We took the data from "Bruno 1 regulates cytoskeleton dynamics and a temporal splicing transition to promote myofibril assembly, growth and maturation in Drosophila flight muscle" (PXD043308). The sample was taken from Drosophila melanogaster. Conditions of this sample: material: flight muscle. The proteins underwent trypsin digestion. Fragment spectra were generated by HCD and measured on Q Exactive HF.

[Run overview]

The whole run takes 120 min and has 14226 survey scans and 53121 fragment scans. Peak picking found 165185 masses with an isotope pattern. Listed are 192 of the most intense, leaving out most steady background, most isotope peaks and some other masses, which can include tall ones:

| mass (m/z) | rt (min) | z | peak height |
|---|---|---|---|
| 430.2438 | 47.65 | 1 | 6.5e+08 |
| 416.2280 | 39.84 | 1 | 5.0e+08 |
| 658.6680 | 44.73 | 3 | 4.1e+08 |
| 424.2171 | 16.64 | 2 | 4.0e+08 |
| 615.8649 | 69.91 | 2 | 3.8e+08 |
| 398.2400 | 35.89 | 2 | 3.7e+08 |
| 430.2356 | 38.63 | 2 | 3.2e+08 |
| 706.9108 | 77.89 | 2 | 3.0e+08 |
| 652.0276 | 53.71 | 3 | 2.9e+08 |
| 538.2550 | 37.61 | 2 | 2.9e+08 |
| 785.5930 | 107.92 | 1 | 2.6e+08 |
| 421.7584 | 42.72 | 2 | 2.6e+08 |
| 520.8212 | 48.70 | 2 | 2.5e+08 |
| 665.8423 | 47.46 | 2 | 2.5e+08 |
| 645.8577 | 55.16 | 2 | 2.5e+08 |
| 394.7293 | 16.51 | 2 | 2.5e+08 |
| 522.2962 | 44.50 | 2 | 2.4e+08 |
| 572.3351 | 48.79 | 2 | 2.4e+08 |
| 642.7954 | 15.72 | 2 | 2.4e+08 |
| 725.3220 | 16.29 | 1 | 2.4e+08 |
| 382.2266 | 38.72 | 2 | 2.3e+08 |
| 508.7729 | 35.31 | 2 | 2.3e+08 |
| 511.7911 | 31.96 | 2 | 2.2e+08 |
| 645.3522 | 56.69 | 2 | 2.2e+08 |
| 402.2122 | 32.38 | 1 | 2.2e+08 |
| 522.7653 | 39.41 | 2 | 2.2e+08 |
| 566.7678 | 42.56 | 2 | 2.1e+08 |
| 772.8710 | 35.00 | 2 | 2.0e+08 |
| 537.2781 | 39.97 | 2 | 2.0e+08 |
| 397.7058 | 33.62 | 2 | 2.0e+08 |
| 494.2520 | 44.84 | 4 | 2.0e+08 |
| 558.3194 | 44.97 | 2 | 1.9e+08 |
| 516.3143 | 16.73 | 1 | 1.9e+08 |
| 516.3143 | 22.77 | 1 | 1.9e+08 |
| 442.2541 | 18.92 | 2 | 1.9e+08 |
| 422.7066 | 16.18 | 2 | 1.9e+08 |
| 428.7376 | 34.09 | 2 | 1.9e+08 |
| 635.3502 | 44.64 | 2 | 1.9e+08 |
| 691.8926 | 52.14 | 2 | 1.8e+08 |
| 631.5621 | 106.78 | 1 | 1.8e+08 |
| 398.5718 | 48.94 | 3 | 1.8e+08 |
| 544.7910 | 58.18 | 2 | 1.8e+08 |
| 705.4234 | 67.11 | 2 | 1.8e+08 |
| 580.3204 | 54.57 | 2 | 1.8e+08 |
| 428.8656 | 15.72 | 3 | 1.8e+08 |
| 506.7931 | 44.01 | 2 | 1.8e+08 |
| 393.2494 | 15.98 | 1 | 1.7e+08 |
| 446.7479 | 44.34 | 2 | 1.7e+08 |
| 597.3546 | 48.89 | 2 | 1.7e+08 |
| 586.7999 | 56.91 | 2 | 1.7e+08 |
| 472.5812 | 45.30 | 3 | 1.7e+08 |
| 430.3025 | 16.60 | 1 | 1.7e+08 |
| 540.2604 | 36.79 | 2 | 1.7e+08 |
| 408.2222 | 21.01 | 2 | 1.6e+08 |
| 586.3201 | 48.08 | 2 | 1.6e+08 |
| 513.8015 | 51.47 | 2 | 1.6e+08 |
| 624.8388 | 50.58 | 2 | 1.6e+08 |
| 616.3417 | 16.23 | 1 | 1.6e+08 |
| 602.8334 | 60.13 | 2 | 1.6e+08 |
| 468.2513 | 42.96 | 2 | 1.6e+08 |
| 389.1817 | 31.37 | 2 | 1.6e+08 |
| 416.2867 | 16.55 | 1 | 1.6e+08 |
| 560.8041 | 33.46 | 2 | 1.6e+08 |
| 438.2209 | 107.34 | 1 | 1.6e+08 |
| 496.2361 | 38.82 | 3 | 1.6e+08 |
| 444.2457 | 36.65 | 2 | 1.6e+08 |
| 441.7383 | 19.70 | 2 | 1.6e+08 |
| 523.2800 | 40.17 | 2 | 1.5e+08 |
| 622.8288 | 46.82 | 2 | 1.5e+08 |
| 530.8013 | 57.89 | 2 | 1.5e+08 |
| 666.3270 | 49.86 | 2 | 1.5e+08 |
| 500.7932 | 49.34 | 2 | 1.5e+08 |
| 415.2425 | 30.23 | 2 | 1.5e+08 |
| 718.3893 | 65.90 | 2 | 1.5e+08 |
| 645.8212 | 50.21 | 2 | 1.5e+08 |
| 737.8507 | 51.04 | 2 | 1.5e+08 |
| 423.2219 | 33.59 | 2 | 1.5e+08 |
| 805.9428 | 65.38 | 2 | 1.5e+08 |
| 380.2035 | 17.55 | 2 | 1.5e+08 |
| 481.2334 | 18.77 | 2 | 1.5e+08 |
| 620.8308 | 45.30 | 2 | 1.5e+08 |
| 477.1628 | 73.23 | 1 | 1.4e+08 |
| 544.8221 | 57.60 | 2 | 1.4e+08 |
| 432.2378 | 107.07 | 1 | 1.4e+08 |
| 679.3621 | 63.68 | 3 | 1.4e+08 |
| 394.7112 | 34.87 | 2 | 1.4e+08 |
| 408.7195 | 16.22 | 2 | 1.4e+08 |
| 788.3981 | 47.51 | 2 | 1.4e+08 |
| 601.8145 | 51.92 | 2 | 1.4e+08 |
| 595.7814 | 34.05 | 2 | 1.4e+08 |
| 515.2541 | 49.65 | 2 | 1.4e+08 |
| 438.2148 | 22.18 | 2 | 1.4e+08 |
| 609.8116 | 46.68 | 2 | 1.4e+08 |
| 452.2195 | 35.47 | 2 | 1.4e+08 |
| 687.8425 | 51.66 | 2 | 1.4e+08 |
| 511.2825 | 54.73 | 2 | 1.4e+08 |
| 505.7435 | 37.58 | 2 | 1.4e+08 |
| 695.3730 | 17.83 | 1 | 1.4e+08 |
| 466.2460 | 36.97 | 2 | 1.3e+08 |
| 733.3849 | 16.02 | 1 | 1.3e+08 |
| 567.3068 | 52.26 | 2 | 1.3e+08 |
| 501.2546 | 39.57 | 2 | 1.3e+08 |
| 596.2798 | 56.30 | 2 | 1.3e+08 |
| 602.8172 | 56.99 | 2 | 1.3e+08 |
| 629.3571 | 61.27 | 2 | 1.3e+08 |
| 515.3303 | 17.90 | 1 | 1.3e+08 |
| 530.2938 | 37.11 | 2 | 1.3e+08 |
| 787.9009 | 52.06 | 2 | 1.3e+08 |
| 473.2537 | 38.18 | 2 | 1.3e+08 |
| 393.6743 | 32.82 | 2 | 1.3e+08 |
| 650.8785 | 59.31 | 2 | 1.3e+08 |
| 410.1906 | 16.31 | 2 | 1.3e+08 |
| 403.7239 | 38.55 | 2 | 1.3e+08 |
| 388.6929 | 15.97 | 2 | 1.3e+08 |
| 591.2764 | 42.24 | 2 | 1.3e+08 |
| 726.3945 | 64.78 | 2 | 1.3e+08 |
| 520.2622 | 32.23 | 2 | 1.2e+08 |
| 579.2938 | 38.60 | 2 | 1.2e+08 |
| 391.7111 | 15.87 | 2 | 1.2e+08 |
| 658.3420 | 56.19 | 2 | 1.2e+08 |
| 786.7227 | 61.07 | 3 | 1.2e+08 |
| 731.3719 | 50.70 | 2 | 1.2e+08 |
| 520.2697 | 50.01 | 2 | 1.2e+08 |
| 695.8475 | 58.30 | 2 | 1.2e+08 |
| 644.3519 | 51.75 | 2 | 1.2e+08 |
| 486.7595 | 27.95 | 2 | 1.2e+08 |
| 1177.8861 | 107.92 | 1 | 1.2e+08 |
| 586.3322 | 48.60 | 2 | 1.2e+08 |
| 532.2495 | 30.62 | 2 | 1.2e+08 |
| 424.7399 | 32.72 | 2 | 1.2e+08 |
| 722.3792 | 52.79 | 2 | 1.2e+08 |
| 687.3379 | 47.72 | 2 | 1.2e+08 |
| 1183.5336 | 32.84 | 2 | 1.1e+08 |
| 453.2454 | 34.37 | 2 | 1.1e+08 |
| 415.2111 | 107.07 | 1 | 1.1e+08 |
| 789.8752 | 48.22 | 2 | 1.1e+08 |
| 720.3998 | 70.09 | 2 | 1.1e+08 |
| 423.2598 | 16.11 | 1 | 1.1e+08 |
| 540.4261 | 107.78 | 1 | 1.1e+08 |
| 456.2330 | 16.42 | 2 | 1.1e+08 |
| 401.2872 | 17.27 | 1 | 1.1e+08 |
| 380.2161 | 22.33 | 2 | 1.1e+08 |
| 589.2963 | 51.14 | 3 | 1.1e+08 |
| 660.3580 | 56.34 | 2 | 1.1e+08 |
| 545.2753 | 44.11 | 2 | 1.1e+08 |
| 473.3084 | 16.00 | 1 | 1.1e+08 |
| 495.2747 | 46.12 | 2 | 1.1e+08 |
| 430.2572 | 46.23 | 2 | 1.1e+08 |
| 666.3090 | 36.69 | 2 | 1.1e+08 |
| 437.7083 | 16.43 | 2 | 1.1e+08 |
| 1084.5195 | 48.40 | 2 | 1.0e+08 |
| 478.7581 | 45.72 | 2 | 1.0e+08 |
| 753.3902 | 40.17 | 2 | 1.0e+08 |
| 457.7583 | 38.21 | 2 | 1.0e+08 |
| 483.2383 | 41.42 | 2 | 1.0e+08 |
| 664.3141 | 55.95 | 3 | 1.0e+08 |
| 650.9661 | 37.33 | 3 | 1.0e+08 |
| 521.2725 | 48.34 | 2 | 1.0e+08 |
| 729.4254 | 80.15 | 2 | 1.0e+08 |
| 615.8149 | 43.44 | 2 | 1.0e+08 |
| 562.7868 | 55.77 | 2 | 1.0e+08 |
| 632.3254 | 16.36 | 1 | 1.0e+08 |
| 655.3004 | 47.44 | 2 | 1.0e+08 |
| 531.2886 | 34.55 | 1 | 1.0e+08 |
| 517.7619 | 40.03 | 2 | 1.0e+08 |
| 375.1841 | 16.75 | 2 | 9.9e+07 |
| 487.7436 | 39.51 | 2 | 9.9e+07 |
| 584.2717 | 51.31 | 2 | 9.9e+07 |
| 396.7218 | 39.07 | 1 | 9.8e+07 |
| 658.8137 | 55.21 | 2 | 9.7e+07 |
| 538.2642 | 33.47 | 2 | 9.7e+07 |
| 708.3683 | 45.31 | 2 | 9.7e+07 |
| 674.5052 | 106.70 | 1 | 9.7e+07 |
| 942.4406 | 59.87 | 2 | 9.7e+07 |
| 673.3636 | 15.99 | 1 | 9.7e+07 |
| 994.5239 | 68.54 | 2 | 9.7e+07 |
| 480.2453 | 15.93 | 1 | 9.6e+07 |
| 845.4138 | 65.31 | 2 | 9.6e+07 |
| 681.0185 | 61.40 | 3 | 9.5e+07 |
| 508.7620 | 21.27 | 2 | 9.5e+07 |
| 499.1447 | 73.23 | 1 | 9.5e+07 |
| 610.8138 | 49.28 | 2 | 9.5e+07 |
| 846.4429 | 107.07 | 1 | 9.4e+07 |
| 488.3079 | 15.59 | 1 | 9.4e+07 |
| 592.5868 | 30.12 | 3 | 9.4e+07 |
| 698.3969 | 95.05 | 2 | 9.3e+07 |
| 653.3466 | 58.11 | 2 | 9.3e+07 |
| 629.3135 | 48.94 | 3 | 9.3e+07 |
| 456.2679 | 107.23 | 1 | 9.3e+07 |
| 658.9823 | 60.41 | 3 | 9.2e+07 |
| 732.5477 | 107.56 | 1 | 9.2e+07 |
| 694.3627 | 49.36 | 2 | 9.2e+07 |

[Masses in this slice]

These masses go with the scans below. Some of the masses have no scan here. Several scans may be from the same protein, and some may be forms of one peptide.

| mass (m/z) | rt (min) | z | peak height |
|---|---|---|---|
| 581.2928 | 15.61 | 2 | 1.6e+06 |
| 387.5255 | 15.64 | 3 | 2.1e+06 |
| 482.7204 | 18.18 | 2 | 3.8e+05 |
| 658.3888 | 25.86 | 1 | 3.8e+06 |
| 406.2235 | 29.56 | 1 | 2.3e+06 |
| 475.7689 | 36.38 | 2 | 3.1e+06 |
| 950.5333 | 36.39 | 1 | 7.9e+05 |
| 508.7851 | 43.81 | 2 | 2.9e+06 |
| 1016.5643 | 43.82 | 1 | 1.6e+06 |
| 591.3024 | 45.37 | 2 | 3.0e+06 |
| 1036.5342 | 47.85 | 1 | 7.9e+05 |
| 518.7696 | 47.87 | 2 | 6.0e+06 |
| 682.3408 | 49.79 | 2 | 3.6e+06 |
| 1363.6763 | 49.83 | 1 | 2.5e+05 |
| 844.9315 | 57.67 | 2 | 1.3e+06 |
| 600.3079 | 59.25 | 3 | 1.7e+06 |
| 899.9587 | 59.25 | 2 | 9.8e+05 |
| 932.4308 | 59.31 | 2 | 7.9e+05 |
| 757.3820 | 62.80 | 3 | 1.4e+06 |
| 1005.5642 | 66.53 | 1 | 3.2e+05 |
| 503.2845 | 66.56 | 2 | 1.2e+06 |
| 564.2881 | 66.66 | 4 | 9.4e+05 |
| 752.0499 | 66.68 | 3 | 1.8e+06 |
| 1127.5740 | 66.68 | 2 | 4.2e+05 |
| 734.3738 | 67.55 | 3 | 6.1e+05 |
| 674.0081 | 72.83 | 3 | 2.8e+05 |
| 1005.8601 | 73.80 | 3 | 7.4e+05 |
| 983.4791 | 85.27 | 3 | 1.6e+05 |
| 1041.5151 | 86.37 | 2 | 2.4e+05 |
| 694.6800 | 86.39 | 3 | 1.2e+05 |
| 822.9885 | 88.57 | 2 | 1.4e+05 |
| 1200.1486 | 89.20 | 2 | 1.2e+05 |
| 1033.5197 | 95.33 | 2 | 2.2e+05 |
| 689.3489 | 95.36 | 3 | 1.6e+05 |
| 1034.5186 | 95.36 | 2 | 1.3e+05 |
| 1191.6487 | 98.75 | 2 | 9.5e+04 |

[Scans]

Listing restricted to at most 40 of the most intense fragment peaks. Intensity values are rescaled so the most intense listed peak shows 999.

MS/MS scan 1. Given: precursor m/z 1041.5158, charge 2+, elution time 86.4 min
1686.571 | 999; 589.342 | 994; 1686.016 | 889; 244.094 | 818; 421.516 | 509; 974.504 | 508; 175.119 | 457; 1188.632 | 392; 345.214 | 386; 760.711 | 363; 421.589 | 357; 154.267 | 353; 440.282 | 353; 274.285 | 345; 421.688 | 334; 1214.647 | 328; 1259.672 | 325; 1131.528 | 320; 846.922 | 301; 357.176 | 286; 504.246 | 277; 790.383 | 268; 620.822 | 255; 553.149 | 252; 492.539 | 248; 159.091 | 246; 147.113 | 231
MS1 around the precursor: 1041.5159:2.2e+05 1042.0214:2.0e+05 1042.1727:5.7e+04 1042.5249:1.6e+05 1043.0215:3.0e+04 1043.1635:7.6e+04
Interpreted peaks:
* 147.113 = y1
* 244.094 = b2
* 345.214 = y3
* 357.176 = b3
* 504.246 = b4
* 790.383 = y7
* 974.504 = y9
* 1188.632 = y11
* 1259.672 = y12
Top candidate: ENIFTM[+15.9949]AATLLAC[+57.0215]GIDPTK (prob. 99%)
Protein: Tryptophan--tRNA ligase, mitochondrial (TrpRS-m, Q9VVL8)

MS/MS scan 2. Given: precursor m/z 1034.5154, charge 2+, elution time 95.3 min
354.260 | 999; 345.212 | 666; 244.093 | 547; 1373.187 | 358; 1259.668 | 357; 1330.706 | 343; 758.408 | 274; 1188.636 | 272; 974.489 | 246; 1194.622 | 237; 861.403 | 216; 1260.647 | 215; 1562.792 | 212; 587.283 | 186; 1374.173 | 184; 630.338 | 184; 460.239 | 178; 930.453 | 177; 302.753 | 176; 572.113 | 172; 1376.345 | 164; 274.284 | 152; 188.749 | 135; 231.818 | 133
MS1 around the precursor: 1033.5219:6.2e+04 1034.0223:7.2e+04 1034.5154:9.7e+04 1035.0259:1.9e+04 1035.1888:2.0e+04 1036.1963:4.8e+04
Interpreted peaks:
* 244.093 = b2
* 345.212 = y3
* 460.239 = y4
* 587.283 = b5-H2O
* 630.338 = y6
* 861.403 = y8
* 974.489 = y9
* 1188.636 = y11
* 1259.668 = y12
* 1330.706 = y13
* 1562.792 = y15
Top candidate: ENIFTMAATLLAC[+57.0215]GIDPTK picked at isotope +2 (prob. 85%)
Protein: Tryptophan--tRNA ligase, mitochondrial (TrpRS-m, Q9VVL8)

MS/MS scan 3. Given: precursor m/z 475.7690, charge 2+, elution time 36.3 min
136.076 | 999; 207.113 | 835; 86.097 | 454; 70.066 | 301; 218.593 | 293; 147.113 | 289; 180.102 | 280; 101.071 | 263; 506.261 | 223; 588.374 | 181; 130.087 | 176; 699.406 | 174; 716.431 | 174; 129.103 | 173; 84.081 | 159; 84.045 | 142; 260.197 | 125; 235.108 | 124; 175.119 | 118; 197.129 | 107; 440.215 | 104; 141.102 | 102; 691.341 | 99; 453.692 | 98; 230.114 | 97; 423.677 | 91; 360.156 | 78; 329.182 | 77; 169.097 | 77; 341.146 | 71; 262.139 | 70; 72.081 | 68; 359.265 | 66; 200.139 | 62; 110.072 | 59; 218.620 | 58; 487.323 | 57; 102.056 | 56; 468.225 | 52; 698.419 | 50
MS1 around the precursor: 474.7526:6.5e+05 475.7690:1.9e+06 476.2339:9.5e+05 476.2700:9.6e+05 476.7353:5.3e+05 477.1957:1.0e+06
Interpreted peaks:
* 72.081 = imm V
* 84.045 = imm Q-NH3
* 84.081 = imm K-NH3
* 86.097 = imm L/I
* 101.071 = imm Q
* 129.103 = y1-H2O
* 130.087 = y1-NH3
* 136.076 = imm Y
* 147.113 = y1
* 207.113 = a2
* 230.114 = int QT
* 235.108 = b2
* 260.197 = y2
* 329.182 = int TQV
* 359.265 = y3
* 487.323 = y4
* 588.374 = y5
* 691.341 = b6
* 698.419 = y6-H2O
* 699.406 = y6-NH3
* 716.431 = y6
Top candidate: AYQTQVLK (prob. 99%)
Protein: Serine hydroxymethyltransferase (Shmt, Q9W457)

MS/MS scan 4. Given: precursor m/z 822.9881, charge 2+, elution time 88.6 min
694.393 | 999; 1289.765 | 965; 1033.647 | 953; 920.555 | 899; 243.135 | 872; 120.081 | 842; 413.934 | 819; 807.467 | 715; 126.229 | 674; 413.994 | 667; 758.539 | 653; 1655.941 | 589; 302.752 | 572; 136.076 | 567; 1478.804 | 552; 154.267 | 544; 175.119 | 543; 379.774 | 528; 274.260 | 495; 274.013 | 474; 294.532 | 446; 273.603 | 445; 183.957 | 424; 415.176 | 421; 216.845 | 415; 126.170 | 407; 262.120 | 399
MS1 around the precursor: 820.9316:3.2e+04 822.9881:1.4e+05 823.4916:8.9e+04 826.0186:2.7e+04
Interpreted peaks:
* 120.081 = imm F
* 175.119 = y1
* 243.135 = b2
* 694.393 = y6
* 807.467 = y7
* 920.555 = y8
* 1033.647 = y9
* 1289.765 = y12
Top candidate: ELLGQALLLSLAFTR (prob. 99%)
Protein: RE67859p (Dmel\CG14450, Q9VNR9)

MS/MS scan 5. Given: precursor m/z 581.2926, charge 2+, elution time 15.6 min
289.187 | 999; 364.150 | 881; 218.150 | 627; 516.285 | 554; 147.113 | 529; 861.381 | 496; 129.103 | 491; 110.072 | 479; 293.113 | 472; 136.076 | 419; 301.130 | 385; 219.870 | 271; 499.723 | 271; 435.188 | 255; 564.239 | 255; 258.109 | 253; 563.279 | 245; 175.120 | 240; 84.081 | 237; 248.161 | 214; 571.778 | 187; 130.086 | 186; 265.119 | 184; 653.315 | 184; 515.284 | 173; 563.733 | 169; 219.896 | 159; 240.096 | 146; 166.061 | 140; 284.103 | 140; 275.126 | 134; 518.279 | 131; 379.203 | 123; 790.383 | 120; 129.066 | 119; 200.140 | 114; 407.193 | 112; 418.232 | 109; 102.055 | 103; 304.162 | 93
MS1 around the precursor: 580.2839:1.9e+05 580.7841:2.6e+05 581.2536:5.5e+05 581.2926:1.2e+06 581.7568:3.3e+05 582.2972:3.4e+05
Interpreted peaks:
* 84.081 = imm K-NH3
* 102.055 = a1
* 110.072 = imm H
* 129.103 = y1-H2O
* 130.086 = y1-NH3
* 147.113 = y1
* 240.096 = b2-H2O
* 248.161 = y2
* 258.109 = b2
* 379.203 = y3
* 571.778 = precursor-H2O^2+
* 653.315 = y5
* 790.383 = y6
Top candidate: EQIHHHMTK picked at isotope +1 (prob. 90%)
Protein: Tryptophan--tRNA ligase, mitochondrial (TrpRS-m, Q9VVL8)

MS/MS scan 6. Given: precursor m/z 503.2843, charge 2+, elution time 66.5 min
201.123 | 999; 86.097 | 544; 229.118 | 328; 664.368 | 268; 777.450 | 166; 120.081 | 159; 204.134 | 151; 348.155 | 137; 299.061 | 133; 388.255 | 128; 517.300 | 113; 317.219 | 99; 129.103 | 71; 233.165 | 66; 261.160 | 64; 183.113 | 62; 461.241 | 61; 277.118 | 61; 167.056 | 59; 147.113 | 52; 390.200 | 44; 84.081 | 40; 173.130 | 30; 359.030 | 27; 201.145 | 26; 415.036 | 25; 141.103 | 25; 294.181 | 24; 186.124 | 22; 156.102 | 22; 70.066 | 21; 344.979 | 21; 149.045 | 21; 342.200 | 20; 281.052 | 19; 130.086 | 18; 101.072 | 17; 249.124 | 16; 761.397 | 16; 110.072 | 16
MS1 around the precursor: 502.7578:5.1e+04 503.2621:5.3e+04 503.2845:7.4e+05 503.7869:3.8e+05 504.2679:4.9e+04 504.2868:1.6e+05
Interpreted peaks:
* 84.081 = imm K-NH3
* 86.097 = imm L/I
* 120.081 = imm F
* 129.103 = y1-H2O
* 130.086 = y1-NH3
* 147.113 = y1
* 186.124 = y2-H2O
* 201.123 = a2
* 204.134 = y2
* 229.118 = b2
* 233.165 = int LF-CO
* 249.124 = int FE-CO
* 261.160 = int LF
* 277.118 = int FE
* 317.219 = y3
* 342.200 = b3
* 348.155 = int FEA
* 388.255 = y4
* 390.200 = int LFE
* 461.241 = int LFEA
* 517.300 = y5
* 664.368 = y6
* 777.450 = y7
Top candidate: DLLFEALGK (prob. 99%)
Protein: Phenylalanine--tRNA ligase beta subunit (beta-PheRS, Q9VCA5)

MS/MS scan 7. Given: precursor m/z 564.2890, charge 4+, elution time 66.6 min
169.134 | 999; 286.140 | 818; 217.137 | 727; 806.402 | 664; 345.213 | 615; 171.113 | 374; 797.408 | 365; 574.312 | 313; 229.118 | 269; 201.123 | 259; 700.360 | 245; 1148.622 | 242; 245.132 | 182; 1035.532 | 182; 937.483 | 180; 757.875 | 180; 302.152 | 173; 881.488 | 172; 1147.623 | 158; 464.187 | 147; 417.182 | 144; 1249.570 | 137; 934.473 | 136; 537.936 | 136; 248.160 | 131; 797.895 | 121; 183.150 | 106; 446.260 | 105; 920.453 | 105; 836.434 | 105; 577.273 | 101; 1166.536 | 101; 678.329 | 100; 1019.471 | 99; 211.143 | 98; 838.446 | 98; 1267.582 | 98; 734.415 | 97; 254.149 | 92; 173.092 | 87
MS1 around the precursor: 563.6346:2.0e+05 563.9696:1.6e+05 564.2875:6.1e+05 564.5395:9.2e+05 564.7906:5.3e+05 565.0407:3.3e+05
Interpreted peaks:
* 171.113 = int GL
* 183.150 = int LP-CO
* 201.123 = int LD-CO
* 211.143 = int LP
* 217.137 = a2
* 229.118 = int LD
* 245.132 = b2
* 248.160 = y2
* 286.140 = int GLD
* 302.152 = b3
* 345.213 = y3
* 417.182 = int MGLD
* 446.260 = y4
* 464.187 = int PDGGH
* 537.936 = y15^3+
* 577.273 = int PDGGHL
* 700.360 = y13^2+
* 757.875 = b15^2+
* 797.408 = y7
* 797.895 = y15-NH3^2+
* 806.402 = y15^2+
* 920.453 = y17^2+
* 934.473 = y8
* 1035.532 = y9
* 1148.622 = y10
Top candidate: IMGLDLPDGGHLTHGFFTPTK (prob. 99%)
Protein: Serine hydroxymethyltransferase (Shmt, Q9W457)

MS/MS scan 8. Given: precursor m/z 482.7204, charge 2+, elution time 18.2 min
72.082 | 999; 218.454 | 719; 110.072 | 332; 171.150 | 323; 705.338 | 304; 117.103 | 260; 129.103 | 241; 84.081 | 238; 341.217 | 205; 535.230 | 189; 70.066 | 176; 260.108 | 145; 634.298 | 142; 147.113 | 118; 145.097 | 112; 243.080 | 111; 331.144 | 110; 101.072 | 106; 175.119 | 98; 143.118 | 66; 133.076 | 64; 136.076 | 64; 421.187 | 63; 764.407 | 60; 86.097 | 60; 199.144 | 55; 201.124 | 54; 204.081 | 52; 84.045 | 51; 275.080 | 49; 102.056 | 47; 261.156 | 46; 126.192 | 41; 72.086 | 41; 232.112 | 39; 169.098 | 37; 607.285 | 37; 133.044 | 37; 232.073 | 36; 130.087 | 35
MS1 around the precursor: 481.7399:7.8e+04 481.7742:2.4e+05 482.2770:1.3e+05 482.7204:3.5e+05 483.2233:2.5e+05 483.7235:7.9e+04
Interpreted peaks:
* 72.082 = imm V
* 84.081 = imm K-NH3
* 129.103 = y1-H2O
* 130.087 = y1-NH3
* 133.044 = imm C(cam)
* 147.113 = y1
* 232.112 = a2
* 260.108 = b2
* 261.156 = y2
* 331.144 = b3
* 421.187 = y3
* 535.230 = y4
* 634.298 = y5
* 705.338 = y6
Top candidate: VC[+57.0215]AVNC[+57.0215]NK (prob. 99%)
Protein: Phenylalanine--tRNA ligase beta subunit (beta-PheRS, Q9VCA5)

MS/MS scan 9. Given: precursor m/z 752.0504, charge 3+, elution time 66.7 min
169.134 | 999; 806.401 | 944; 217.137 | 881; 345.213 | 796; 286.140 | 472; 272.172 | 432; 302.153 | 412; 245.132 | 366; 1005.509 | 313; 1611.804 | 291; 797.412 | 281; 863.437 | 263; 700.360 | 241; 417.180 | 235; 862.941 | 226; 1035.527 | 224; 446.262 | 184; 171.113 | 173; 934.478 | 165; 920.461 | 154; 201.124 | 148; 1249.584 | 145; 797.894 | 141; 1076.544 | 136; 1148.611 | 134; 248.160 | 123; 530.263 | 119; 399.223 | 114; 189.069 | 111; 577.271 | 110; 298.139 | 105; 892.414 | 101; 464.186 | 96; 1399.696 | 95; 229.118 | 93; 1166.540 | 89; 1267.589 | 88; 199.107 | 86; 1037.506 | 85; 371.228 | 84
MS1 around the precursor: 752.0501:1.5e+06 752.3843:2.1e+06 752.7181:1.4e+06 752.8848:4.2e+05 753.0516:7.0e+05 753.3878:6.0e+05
The same neutral mass as scan 7, at another charge and at about the same time. The peaks in common include scan 7's y4, y7, y8, y9, y10, y13^2+, y15^2+ and y17^2+.
Interpreted peaks:
* 171.113 = int GL
* 189.069 = int MG
* 199.107 = int TP
* 201.124 = int LD-CO
* 217.137 = a2
* 229.118 = int LD
* 245.132 = b2
* 248.160 = y2
* 286.140 = int GLD
* 302.153 = b3
* 345.213 = y3
* 399.223 = int GLDL
* 417.180 = int MGLD
* 446.262 = y4
* 464.186 = int PDGGH
* 530.263 = b5
* 577.271 = int PDGGHL
* 700.360 = y13^2+
* 797.412 = y7
* 806.401 = y15^2+
* 862.941 = y16^2+
* 863.437 = y16^2+ 13C
* 920.461 = y17^2+
* 934.478 = y8
* 1005.509 = y19^2+
* 1035.527 = y9
* 1148.611 = y10
* 1611.804 = y15
Top candidate: IMGLDLPDGGHLTHGFFTPTK (prob. 99%)
Protein: Serine hydroxymethyltransferase (Shmt, Q9W457)

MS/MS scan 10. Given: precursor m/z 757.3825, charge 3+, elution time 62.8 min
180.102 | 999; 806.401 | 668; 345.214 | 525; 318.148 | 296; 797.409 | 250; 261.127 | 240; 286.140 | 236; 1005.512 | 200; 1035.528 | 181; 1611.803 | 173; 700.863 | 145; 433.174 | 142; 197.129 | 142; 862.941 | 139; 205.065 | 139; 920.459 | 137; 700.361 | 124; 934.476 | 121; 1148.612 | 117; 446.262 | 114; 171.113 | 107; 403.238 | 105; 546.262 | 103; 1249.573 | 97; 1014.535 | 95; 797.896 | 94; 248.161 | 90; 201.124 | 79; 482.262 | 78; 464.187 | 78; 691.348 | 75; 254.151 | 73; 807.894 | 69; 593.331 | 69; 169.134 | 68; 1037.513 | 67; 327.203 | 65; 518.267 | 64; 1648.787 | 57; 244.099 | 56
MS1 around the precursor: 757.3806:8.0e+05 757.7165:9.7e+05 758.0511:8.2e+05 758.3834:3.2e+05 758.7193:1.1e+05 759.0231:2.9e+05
Against scan 9, this peptide measures about 16.00 Da heavier. The peaks in common include that scan's y9, y10, y13^2+, y15, y15^2+, y16^2+, y17^2+ and y19^2+. Shifted by that mass: scan 9's b2 to 261.127, b3 to 318.148, b5 to 546.262.
Interpreted peaks:
* 171.113 = int GL
* 197.129 = b2-CH4SO
* 205.065 = int M[+15.9949]G
* 248.161 = y2
* 254.151 = b3-CH4SO
* 261.127 = b2
* 286.140 = int GLD
* 318.148 = b3
* 327.203 = y3-H2O
* 345.214 = y3
* 433.174 = int M[+15.9949]GLD
* 446.262 = y4
* 464.187 = int PDGGH
* 482.262 = b5-CH4SO
* 518.267 = y9^2+
* 546.262 = b5
* 593.331 = y5
* 700.361 = y13^2+
* 700.863 = y13^2+ 13C
* 797.896 = y15-NH3^2+
* 806.401 = y15^2+
* 862.941 = y16^2+
* 920.459 = y17^2+
* 934.476 = y8
* 1005.512 = y19^2+
* 1035.528 = y9
* 1148.612 = y10
* 1611.803 = y15
Top candidate: IM[+15.9949]GLDLPDGGHLTHGFFTPTK (prob. 99%)
Protein: Serine hydroxymethyltransferase (Shmt, Q9W457)

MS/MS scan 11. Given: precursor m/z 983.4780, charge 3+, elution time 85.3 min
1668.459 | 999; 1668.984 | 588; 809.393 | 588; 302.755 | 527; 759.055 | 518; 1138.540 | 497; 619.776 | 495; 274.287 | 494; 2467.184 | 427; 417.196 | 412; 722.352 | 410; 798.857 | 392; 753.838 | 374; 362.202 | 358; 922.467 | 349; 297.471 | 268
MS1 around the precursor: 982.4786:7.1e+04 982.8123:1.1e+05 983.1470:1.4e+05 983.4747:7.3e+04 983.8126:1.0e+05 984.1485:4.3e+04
Interpreted peaks:
* 362.202 = y3
* 417.196 = int ESLS
* 722.352 = y6
* 809.393 = y7
* 922.467 = y8
* 1138.540 = y10
Top candidate: EGLEM[+15.9949]IASENFTSVAVLESLSSC[+57.0215]LTNK picked at isotope +3 (prob. 35%) or EGLEM[+15.9949]IASEN[+0.9840]FTSVAVLESLSSC[+57.0215]LTNK picked at isotope +2 (prob. 25%)
Protein: Serine hydroxymethyltransferase (Shmt, Q9W457), if the peptide is right

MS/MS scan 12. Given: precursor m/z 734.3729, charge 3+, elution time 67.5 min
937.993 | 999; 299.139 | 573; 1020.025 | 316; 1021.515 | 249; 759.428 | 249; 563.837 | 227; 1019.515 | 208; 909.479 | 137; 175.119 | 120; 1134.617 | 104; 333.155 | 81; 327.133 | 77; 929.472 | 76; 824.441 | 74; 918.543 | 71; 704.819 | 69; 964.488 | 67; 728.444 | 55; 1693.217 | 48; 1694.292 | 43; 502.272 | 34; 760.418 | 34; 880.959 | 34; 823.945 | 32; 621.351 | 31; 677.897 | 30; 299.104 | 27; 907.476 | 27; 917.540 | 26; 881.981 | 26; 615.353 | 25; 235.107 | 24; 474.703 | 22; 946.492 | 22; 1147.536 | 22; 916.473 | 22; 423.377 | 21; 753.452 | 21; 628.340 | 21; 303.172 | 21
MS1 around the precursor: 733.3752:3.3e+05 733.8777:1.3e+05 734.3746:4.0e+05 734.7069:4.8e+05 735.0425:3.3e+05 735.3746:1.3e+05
Interpreted peaks:
* 175.119 = y1
* 299.139 = a2
* 303.172 = y2
* 327.133 = b2
* 502.272 = y4
* 563.837 = y9^2+
* 615.353 = y5
* 621.351 = y10^2+
* 677.897 = y11^2+
* 728.444 = y6
* 759.428 = y12^2+
* 823.945 = y13^2+
* 880.959 = y14^2+
* 909.479 = y15^2+
* 929.472 = y16-NH3^2+
* 937.993 = y16^2+
* 1019.515 = y17^2+
* 1020.025 = y17^2+ 13C
Top candidate: YYGGNEYIDRIELLAQQR (prob. 99%)
Protein: Serine hydroxymethyltransferase (Shmt, Q9W457)

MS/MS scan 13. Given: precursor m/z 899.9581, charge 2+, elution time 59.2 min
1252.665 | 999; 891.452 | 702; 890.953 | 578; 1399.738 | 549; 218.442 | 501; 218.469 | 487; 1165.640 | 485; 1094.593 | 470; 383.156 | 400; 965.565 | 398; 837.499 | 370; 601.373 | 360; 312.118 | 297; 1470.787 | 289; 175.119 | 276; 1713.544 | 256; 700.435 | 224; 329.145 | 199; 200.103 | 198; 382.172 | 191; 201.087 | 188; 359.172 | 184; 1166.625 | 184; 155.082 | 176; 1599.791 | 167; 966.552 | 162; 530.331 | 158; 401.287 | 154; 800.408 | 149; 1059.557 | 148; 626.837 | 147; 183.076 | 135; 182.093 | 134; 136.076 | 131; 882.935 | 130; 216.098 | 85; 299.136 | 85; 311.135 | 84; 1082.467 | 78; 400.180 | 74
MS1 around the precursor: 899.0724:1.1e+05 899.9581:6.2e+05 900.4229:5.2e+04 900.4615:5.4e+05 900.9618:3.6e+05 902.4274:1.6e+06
Interpreted peaks:
* 175.119 = y1
* 182.093 = b2-H2O
* 183.076 = b2-NH3
* 200.103 = b2
* 201.087 = int AE
* 311.135 = b3-H2O
* 312.118 = b3-NH3
* 329.145 = b3
* 382.172 = b4-H2O
* 383.156 = b4-NH3
* 400.180 = b4
* 401.287 = y3
* 530.331 = y4
* 601.373 = y5
* 626.837 = y11^2+
* 700.435 = y6
* 800.408 = y14^2+
* 837.499 = y7
* 890.953 = precursor-H2O^2+
* 891.452 = precursor-NH3^2+
* 965.565 = y8
* 1082.467 = b10-NH3
* 1094.593 = y9
* 1165.640 = y10
* 1252.665 = y11
* 1399.738 = y12
* 1470.787 = y13
* 1599.791 = y14
Top candidate: QAEAFSAEQHVAEILR (prob. 99%)
Protein: Isoform B of Pyruvate dehydrogenase E1 component subunit beta, mitochondrial (Pdhb, Q7K5K3-2)

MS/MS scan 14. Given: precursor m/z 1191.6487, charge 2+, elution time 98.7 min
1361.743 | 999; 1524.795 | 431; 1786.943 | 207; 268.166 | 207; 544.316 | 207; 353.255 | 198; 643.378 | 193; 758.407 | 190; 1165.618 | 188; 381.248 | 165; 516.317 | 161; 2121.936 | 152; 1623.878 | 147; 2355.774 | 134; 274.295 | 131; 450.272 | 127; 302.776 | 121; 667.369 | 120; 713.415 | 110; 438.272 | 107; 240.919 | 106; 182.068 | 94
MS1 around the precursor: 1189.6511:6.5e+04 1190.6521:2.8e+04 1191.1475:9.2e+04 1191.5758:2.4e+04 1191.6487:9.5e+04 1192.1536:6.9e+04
Interpreted peaks:
* 268.166 = int PLG
* 381.248 = int PLGL
* 438.272 = int PVLQ
* 643.378 = int PLGLYV
* 758.407 = b7
* 1165.618 = y10
* 1361.743 = y12
* 1524.795 = y13
* 1623.878 = y14
* 1786.943 = y15
Top candidate: DVPLGLYVYPVLQAADIMLYK picked at isotope +1 (prob. 90%)
Protein: Tryptophan--tRNA ligase, mitochondrial (TrpRS-m, Q9VVL8)

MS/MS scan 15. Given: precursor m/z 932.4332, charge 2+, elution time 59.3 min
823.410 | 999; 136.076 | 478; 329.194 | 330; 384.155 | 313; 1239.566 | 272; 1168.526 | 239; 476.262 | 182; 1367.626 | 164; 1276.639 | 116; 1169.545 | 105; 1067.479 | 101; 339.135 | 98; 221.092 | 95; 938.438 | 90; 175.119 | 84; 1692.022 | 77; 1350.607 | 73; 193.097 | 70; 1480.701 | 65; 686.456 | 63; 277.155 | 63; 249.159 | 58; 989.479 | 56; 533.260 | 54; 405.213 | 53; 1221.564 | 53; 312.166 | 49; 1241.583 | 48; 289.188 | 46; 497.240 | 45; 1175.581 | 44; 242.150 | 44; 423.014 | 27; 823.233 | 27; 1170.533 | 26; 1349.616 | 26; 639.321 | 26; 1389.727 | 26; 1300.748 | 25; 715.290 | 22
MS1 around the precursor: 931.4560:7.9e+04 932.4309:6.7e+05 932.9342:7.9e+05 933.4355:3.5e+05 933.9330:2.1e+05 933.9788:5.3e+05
Interpreted peaks:
* 136.076 = imm Y
* 175.119 = y1
* 193.097 = a2
* 221.092 = b2
* 242.150 = int LQ
* 249.159 = int YL-CO
* 277.155 = int YL
* 312.166 = y3-NH3
* 329.194 = y3
* 384.155 = b3
* 405.213 = int YLQ
* 476.262 = y4
* 497.240 = b4
* 639.321 = y5
* 823.410 = y7
* 938.438 = y8
* 1067.479 = y9
* 1168.526 = y10
* 1221.564 = y11-H2O
* 1239.566 = y11
* 1349.616 = y12-H2O
* 1350.607 = y12-NH3
* 1367.626 = y12
* 1480.701 = y13
Top candidate: GYYLQATEDPSYFPGR (prob. 99%)
Protein: Phenylalanine--tRNA ligase beta subunit (beta-PheRS, Q9VCA5)

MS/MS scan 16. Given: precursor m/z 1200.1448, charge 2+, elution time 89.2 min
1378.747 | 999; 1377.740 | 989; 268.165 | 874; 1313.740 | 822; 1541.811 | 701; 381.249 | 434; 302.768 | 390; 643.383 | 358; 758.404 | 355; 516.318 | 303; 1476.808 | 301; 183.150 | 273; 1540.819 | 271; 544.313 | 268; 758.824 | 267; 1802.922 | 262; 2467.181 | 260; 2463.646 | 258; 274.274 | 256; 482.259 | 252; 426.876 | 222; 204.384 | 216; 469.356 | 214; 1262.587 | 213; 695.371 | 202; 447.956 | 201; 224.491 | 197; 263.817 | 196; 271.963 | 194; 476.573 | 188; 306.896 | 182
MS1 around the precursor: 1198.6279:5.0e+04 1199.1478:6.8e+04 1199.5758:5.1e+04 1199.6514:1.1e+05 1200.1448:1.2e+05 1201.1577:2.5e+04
Interpreted peaks:
* 482.259 = b5
* 758.404 = b7
* 1313.740 = y12-CH4SO
* 1377.740 = y12
* 1378.747 = y12 13C
* 1476.808 = y13-CH4SO
* 1540.819 = y13
* 1541.811 = y13 13C
* 1802.922 = y15
Top candidate: DVPLGLYVYPVLQAADIM[+15.9949]LYK picked at isotope +2 (prob. 90%)
Protein: Tryptophan--tRNA ligase, mitochondrial (TrpRS-m, Q9VVL8)

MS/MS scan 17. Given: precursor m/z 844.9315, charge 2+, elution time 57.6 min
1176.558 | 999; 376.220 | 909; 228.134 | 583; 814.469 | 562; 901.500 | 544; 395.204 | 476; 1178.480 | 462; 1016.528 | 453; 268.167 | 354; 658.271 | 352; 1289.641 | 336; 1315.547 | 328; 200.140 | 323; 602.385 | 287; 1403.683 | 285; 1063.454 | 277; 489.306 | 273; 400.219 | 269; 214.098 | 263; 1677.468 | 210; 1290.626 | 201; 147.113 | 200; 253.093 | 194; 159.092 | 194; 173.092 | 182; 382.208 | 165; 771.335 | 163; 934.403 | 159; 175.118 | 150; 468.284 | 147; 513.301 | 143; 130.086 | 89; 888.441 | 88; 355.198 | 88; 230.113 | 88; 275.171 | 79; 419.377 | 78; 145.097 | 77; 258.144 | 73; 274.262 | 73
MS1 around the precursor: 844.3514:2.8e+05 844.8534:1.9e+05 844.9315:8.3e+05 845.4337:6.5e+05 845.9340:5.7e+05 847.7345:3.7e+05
Interpreted peaks:
* 130.086 = y1-NH3
* 145.097 = a2
* 147.113 = y1
* 173.092 = b2
* 200.140 = int IN-CO
* 228.134 = int IN
* 230.113 = int TQ
* 258.144 = y2-NH3
* 268.167 = b3-H2O
* 275.171 = y2
* 376.220 = y3
* 382.208 = b4-H2O
* 400.219 = b4
* 489.306 = y4
* 513.301 = b5
* 602.385 = y5
* 771.335 = b7-NH3
* 814.469 = y7
* 901.500 = y8
* 1016.528 = y9
* 1176.558 = y10
* 1289.641 = y11
* 1403.683 = y12
Top candidate: ATINLC[+57.0215]DSPDLITQK (prob. 99%)
Protein: Tryptophan--tRNA ligase, mitochondrial (TrpRS-m, Q9VVL8)

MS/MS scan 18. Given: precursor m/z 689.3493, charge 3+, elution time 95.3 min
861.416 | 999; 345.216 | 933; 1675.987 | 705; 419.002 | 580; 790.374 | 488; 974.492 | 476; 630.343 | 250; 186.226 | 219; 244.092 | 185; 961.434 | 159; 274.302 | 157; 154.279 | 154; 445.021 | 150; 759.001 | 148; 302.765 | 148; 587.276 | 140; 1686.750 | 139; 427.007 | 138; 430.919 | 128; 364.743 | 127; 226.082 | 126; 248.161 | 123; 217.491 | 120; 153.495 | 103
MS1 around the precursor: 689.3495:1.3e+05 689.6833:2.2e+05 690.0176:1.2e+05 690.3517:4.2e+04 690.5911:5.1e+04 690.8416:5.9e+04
Relative to scan 1, the neutral mass is about 15.99 Da lighter. Recurring here: scan 1's b2, y3, y7 and y9.
Interpreted peaks:
* 226.082 = b2-H2O
* 244.092 = b2
* 248.161 = y2
* 345.216 = y3
* 587.276 = b5-H2O
* 630.343 = y6
* 790.374 = y7
* 861.416 = y8
* 961.434 = b9-H2O
* 974.492 = y9
Top candidate: ENIFTMAATLLAC[+57.0215]GIDPTK (prob. 90%)
Protein: Tryptophan--tRNA ligase, mitochondrial (TrpRS-m, Q9VVL8)

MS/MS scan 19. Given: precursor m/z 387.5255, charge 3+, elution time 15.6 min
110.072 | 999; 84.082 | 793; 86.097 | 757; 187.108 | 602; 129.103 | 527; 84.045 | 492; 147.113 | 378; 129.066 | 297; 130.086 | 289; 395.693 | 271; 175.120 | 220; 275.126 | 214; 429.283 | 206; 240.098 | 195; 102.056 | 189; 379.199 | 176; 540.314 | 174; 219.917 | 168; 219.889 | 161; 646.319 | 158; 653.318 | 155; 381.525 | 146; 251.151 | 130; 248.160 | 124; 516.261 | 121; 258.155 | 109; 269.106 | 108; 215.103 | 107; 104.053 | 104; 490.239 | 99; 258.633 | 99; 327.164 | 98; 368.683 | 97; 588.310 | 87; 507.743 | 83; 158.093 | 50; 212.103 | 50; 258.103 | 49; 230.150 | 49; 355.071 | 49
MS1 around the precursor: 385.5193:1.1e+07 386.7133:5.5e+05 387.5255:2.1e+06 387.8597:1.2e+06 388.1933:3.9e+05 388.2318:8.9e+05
Interpreted peaks:
* 84.045 = imm E-H2O
* 84.082 = imm K-NH3
* 86.097 = imm L/I
* 102.056 = a1
* 104.053 = imm M
* 110.072 = imm H
* 129.103 = y1-H2O
* 130.086 = y1-NH3
* 147.113 = y1
* 230.150 = y2-H2O
* 240.098 = b2-H2O
* 248.160 = y2
* 251.151 = int IH
* 258.633 = y4^2+
* 269.106 = int HM
* 275.126 = int HH
* 327.164 = y5^2+
* 379.199 = y3
* 381.525 = precursor-H2O^3+
* 395.693 = y6^2+
* 490.239 = b4-H2O
* 516.261 = y4
* 653.318 = y5
Top candidate: EQIHHHMTK (prob. 99%)
Protein: Tryptophan--tRNA ligase, mitochondrial (TrpRS-m, Q9VVL8)

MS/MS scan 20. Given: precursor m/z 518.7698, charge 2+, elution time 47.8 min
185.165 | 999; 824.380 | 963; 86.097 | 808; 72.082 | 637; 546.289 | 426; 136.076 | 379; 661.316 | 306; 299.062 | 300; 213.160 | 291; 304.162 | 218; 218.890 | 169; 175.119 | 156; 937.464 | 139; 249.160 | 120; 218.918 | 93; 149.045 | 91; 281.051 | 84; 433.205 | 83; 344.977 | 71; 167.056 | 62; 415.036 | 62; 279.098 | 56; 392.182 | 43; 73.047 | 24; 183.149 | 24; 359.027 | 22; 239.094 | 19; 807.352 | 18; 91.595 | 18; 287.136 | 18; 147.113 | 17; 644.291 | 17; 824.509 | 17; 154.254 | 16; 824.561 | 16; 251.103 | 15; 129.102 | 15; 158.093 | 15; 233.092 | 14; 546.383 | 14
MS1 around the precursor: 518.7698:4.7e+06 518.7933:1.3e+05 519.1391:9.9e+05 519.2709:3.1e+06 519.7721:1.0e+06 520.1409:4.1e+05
Interpreted peaks:
* 72.082 = imm V
* 86.097 = imm L/I
* 136.076 = imm Y
* 158.093 = y1-NH3
* 175.119 = y1
* 185.165 = a2
* 213.160 = b2
* 251.103 = int YD-CO
* 279.098 = int YD
* 287.136 = y2-NH3
* 304.162 = y2
* 392.182 = int LYD
* 433.205 = y3
* 546.289 = y4
* 644.291 = y5-NH3
* 661.316 = y5
* 807.352 = y6-NH3
* 824.380 = y6
* 937.464 = y7
Top candidate: VLYDLEER (prob. 99%)
Protein: Serine hydroxymethyltransferase (Shmt, Q9W457)

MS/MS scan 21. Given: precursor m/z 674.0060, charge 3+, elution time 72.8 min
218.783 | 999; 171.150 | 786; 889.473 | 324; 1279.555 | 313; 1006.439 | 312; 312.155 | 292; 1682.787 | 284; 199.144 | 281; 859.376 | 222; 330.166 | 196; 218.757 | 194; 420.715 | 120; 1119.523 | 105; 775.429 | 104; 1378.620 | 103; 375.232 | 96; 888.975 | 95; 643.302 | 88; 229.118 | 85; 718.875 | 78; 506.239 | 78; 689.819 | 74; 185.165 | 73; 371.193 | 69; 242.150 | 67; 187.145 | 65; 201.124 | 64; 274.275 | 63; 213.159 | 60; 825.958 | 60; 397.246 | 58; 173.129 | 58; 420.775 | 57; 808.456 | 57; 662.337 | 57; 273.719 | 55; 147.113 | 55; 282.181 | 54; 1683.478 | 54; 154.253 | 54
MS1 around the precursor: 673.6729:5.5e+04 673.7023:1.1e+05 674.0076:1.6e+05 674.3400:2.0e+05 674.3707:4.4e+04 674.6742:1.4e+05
Interpreted peaks:
* 147.113 = y1
* 171.150 = a2
* 199.144 = b2
* 312.155 = int LDT-H2O
* 330.166 = int LDT
* 506.239 = y4
* 643.302 = y5
* 689.819 = y11^2+
* 859.376 = y7
* 1006.439 = y8
* 1119.523 = y9
* 1279.555 = y10
* 1378.620 = y11
Top candidate: VVLDTIVC[+57.0215]LFSEHC[+57.0215]AQK picked at isotope +1 (prob. 99%)
Protein: Phenylalanine--tRNA ligase beta subunit (beta-PheRS, Q9VCA5)

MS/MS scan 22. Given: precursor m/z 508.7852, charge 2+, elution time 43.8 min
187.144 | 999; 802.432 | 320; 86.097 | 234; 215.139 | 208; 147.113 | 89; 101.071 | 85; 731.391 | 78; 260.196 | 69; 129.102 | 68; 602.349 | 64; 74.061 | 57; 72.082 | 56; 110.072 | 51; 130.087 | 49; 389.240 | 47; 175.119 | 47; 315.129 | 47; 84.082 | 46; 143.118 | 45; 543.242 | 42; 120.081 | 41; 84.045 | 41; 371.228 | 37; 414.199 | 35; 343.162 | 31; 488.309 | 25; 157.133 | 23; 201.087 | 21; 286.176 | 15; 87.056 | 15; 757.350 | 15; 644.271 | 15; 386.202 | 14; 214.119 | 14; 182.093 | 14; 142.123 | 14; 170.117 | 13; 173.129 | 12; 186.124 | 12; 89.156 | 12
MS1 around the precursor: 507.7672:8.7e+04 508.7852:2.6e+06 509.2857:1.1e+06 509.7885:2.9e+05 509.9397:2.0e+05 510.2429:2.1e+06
Interpreted peaks:
* 72.082 = imm V
* 74.061 = a1
* 84.045 = imm E-H2O
* 84.082 = imm K-NH3
* 86.097 = imm L/I
* 87.056 = imm N
* 129.102 = y1-H2O
* 130.087 = y1-NH3
* 147.113 = y1
* 186.124 = int NV-CO
* 187.144 = a2
* 201.087 = int AE
* 214.119 = int NV
* 215.139 = b2
* 260.196 = y2
* 286.176 = b3
* 315.129 = int AEN
* 343.162 = int ENV
* 371.228 = y3-H2O
* 389.240 = y3
* 414.199 = int AENV
* 488.309 = y4
* 602.349 = y5
* 731.391 = y6
* 802.432 = y7
Top candidate: TLAENVELK (prob. 99%)
Protein: Serine hydroxymethyltransferase (Shmt, Q9W457)

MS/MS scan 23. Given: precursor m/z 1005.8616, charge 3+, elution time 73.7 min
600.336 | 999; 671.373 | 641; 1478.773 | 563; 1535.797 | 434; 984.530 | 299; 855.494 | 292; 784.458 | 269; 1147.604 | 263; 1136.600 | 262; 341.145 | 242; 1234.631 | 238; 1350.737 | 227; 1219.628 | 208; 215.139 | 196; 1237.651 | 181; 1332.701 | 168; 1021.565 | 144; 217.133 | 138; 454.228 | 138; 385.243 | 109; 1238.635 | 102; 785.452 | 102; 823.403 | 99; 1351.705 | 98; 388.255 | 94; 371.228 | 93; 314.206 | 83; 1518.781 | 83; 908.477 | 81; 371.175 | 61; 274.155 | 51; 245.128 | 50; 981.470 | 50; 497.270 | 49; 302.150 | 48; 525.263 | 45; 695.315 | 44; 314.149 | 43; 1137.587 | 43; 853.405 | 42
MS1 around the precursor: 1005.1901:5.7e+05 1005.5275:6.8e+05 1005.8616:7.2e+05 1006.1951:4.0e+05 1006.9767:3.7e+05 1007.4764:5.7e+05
Interpreted peaks:
* 215.139 = b2
* 217.133 = int PF-CO
* 245.128 = int PF
* 302.150 = int GPF
* 314.206 = b3
* 341.145 = int PDQ
* 371.228 = y3-NH3
* 385.243 = b4
* 388.255 = y3
* 454.228 = int PDQI
* 600.336 = y5
* 671.373 = y6
* 784.458 = y7
* 823.403 = y15-H2O^2+
* 855.494 = y8
* 908.477 = b9
* 984.530 = y9
* 1021.565 = b10
* 1136.600 = b11
* 1147.604 = y10
* 1219.628 = b12-H2O
* 1234.631 = y11
* 1237.651 = b12
* 1332.701 = b13-H2O
* 1350.737 = b13
* 1478.773 = b14
* 1518.781 = b15-NH3
* 1535.797 = b15
Top candidate: TLVAIGTHDLDTLQGPFSYEALAPDQIK picked at isotope +2 (prob. 99%)
Protein: Phenylalanine--tRNA ligase beta subunit (beta-PheRS, Q9VCA5)

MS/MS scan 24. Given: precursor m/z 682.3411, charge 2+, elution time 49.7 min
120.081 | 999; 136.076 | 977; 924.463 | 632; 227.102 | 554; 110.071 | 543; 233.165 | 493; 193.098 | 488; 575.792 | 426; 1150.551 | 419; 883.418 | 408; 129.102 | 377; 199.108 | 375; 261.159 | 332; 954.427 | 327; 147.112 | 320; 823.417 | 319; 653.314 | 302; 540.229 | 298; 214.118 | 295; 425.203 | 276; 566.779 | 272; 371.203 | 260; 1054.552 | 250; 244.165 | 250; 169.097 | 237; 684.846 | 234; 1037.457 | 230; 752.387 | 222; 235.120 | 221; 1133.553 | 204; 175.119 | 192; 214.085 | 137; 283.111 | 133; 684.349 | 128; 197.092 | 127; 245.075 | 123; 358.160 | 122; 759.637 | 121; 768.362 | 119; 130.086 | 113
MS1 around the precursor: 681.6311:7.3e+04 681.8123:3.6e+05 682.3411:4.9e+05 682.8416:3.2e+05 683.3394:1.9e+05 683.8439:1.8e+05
Interpreted peaks:
* 129.102 = y1-H2O
* 130.086 = y1-NH3
* 136.076 = imm Y
* 147.112 = y1
* 197.092 = b2-NH3
* 214.118 = b2
* 425.203 = y3
* 540.229 = y4
* 566.779 = y10-H2O^2+
* 653.314 = y5
* 823.417 = y7
* 924.463 = y8
* 1150.551 = y10
Top candidate: VNPETGIIDYDK (prob. 99%)
Protein: Serine hydroxymethyltransferase (Shmt, Q9W457)

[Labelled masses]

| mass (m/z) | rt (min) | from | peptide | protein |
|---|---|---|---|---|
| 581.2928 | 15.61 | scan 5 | EQIHHHMTK picked at isotope +1 | TrpRS-m |
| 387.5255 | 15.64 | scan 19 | EQIHHHMTK | TrpRS-m |
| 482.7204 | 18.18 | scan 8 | VC[+57.0215]AVNC[+57.0215]NK | beta-PheRS |
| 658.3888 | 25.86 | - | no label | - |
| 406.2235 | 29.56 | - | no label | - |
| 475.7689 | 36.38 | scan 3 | AYQTQVLK | Shmt |
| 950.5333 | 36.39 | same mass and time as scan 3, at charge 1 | AYQTQVLK | Shmt |
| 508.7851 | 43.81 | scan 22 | TLAENVELK | Shmt |
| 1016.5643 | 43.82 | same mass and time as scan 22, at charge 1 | TLAENVELK | Shmt |
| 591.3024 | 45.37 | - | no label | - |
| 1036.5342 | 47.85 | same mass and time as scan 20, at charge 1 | VLYDLEER | Shmt |
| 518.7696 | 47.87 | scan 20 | VLYDLEER | Shmt |
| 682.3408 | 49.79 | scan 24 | VNPETGIIDYDK | Shmt |
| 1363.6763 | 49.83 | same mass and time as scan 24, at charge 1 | VNPETGIIDYDK | Shmt |
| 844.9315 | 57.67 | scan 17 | ATINLC[+57.0215]DSPDLITQK | TrpRS-m |
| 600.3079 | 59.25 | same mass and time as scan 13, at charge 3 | QAEAFSAEQHVAEILR | Pdhb |
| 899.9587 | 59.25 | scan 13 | QAEAFSAEQHVAEILR | Pdhb |
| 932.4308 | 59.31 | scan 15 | GYYLQATEDPSYFPGR | beta-PheRS |
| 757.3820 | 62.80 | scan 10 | IM[+15.9949]GLDLPDGGHLTHGFFTPTK | Shmt |
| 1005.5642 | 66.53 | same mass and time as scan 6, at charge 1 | DLLFEALGK | beta-PheRS |
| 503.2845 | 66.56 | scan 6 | DLLFEALGK | beta-PheRS |
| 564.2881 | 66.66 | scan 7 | IMGLDLPDGGHLTHGFFTPTK | Shmt |
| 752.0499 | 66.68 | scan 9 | IMGLDLPDGGHLTHGFFTPTK | Shmt |
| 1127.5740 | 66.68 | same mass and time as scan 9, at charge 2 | IMGLDLPDGGHLTHGFFTPTK | Shmt |
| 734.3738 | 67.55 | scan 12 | YYGGNEYIDRIELLAQQR | Shmt |
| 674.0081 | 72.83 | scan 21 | VVLDTIVC[+57.0215]LFSEHC[+57.0215]AQK picked at isotope +1 | beta-PheRS |
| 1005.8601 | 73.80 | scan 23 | TLVAIGTHDLDTLQGPFSYEALAPDQIK picked at isotope +2 | beta-PheRS |
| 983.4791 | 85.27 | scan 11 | EGLEM[+15.9949]IASENFTSVAVLESLSSC[+57.0215]LTNK picked at isotope +3 (only a guess) | Shmt, if the peptide is right |
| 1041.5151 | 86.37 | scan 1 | ENIFTM[+15.9949]AATLLAC[+57.0215]GIDPTK | TrpRS-m |
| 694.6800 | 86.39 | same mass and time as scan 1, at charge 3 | ENIFTM[+15.9949]AATLLAC[+57.0215]GIDPTK | TrpRS-m |
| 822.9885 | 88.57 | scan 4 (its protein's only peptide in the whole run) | ELLGQALLLSLAFTR | RE67859p (Q9VNR9) (rests on one peptide) |
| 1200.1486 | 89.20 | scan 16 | DVPLGLYVYPVLQAADIM[+15.9949]LYK picked at isotope +2 | TrpRS-m |
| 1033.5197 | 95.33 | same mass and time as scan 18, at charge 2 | ENIFTMAATLLAC[+57.0215]GIDPTK | TrpRS-m |
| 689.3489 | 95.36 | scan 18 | ENIFTMAATLLAC[+57.0215]GIDPTK | TrpRS-m |
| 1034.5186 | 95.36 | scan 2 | ENIFTMAATLLAC[+57.0215]GIDPTK picked at isotope +2 | TrpRS-m |
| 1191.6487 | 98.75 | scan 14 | DVPLGLYVYPVLQAADIMLYK picked at isotope +1 | TrpRS-m |

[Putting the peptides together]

- Scans 1, 2, 5, 14, 16, 17, 18 and 19: 4 peptides of Tryptophan--tRNA ligase, mitochondrial (TrpRS-m, Q9VVL8). These scans cover residues 135-153, 196-216, 282-296 and 365-373 of its 665 residues.
- Scans 3, 7, 9, 10, 12, 20, 22 and 24: 6 peptides of Serine hydroxymethyltransferase (Shmt, Q9W457). These scans cover residues 137-154, 193-213, 229-240, 338-345, 380-387 and 504-512 of its 537 residues. Scan 11 may belong here too.
- Scans 6, 8, 15, 21 and 23: 5 peptides of Phenylalanine--tRNA ligase beta subunit (beta-PheRS, Q9VCA5). These scans cover residues 9-17, 155-182, 265-281, 495-502 and 532-547 of its 589 residues.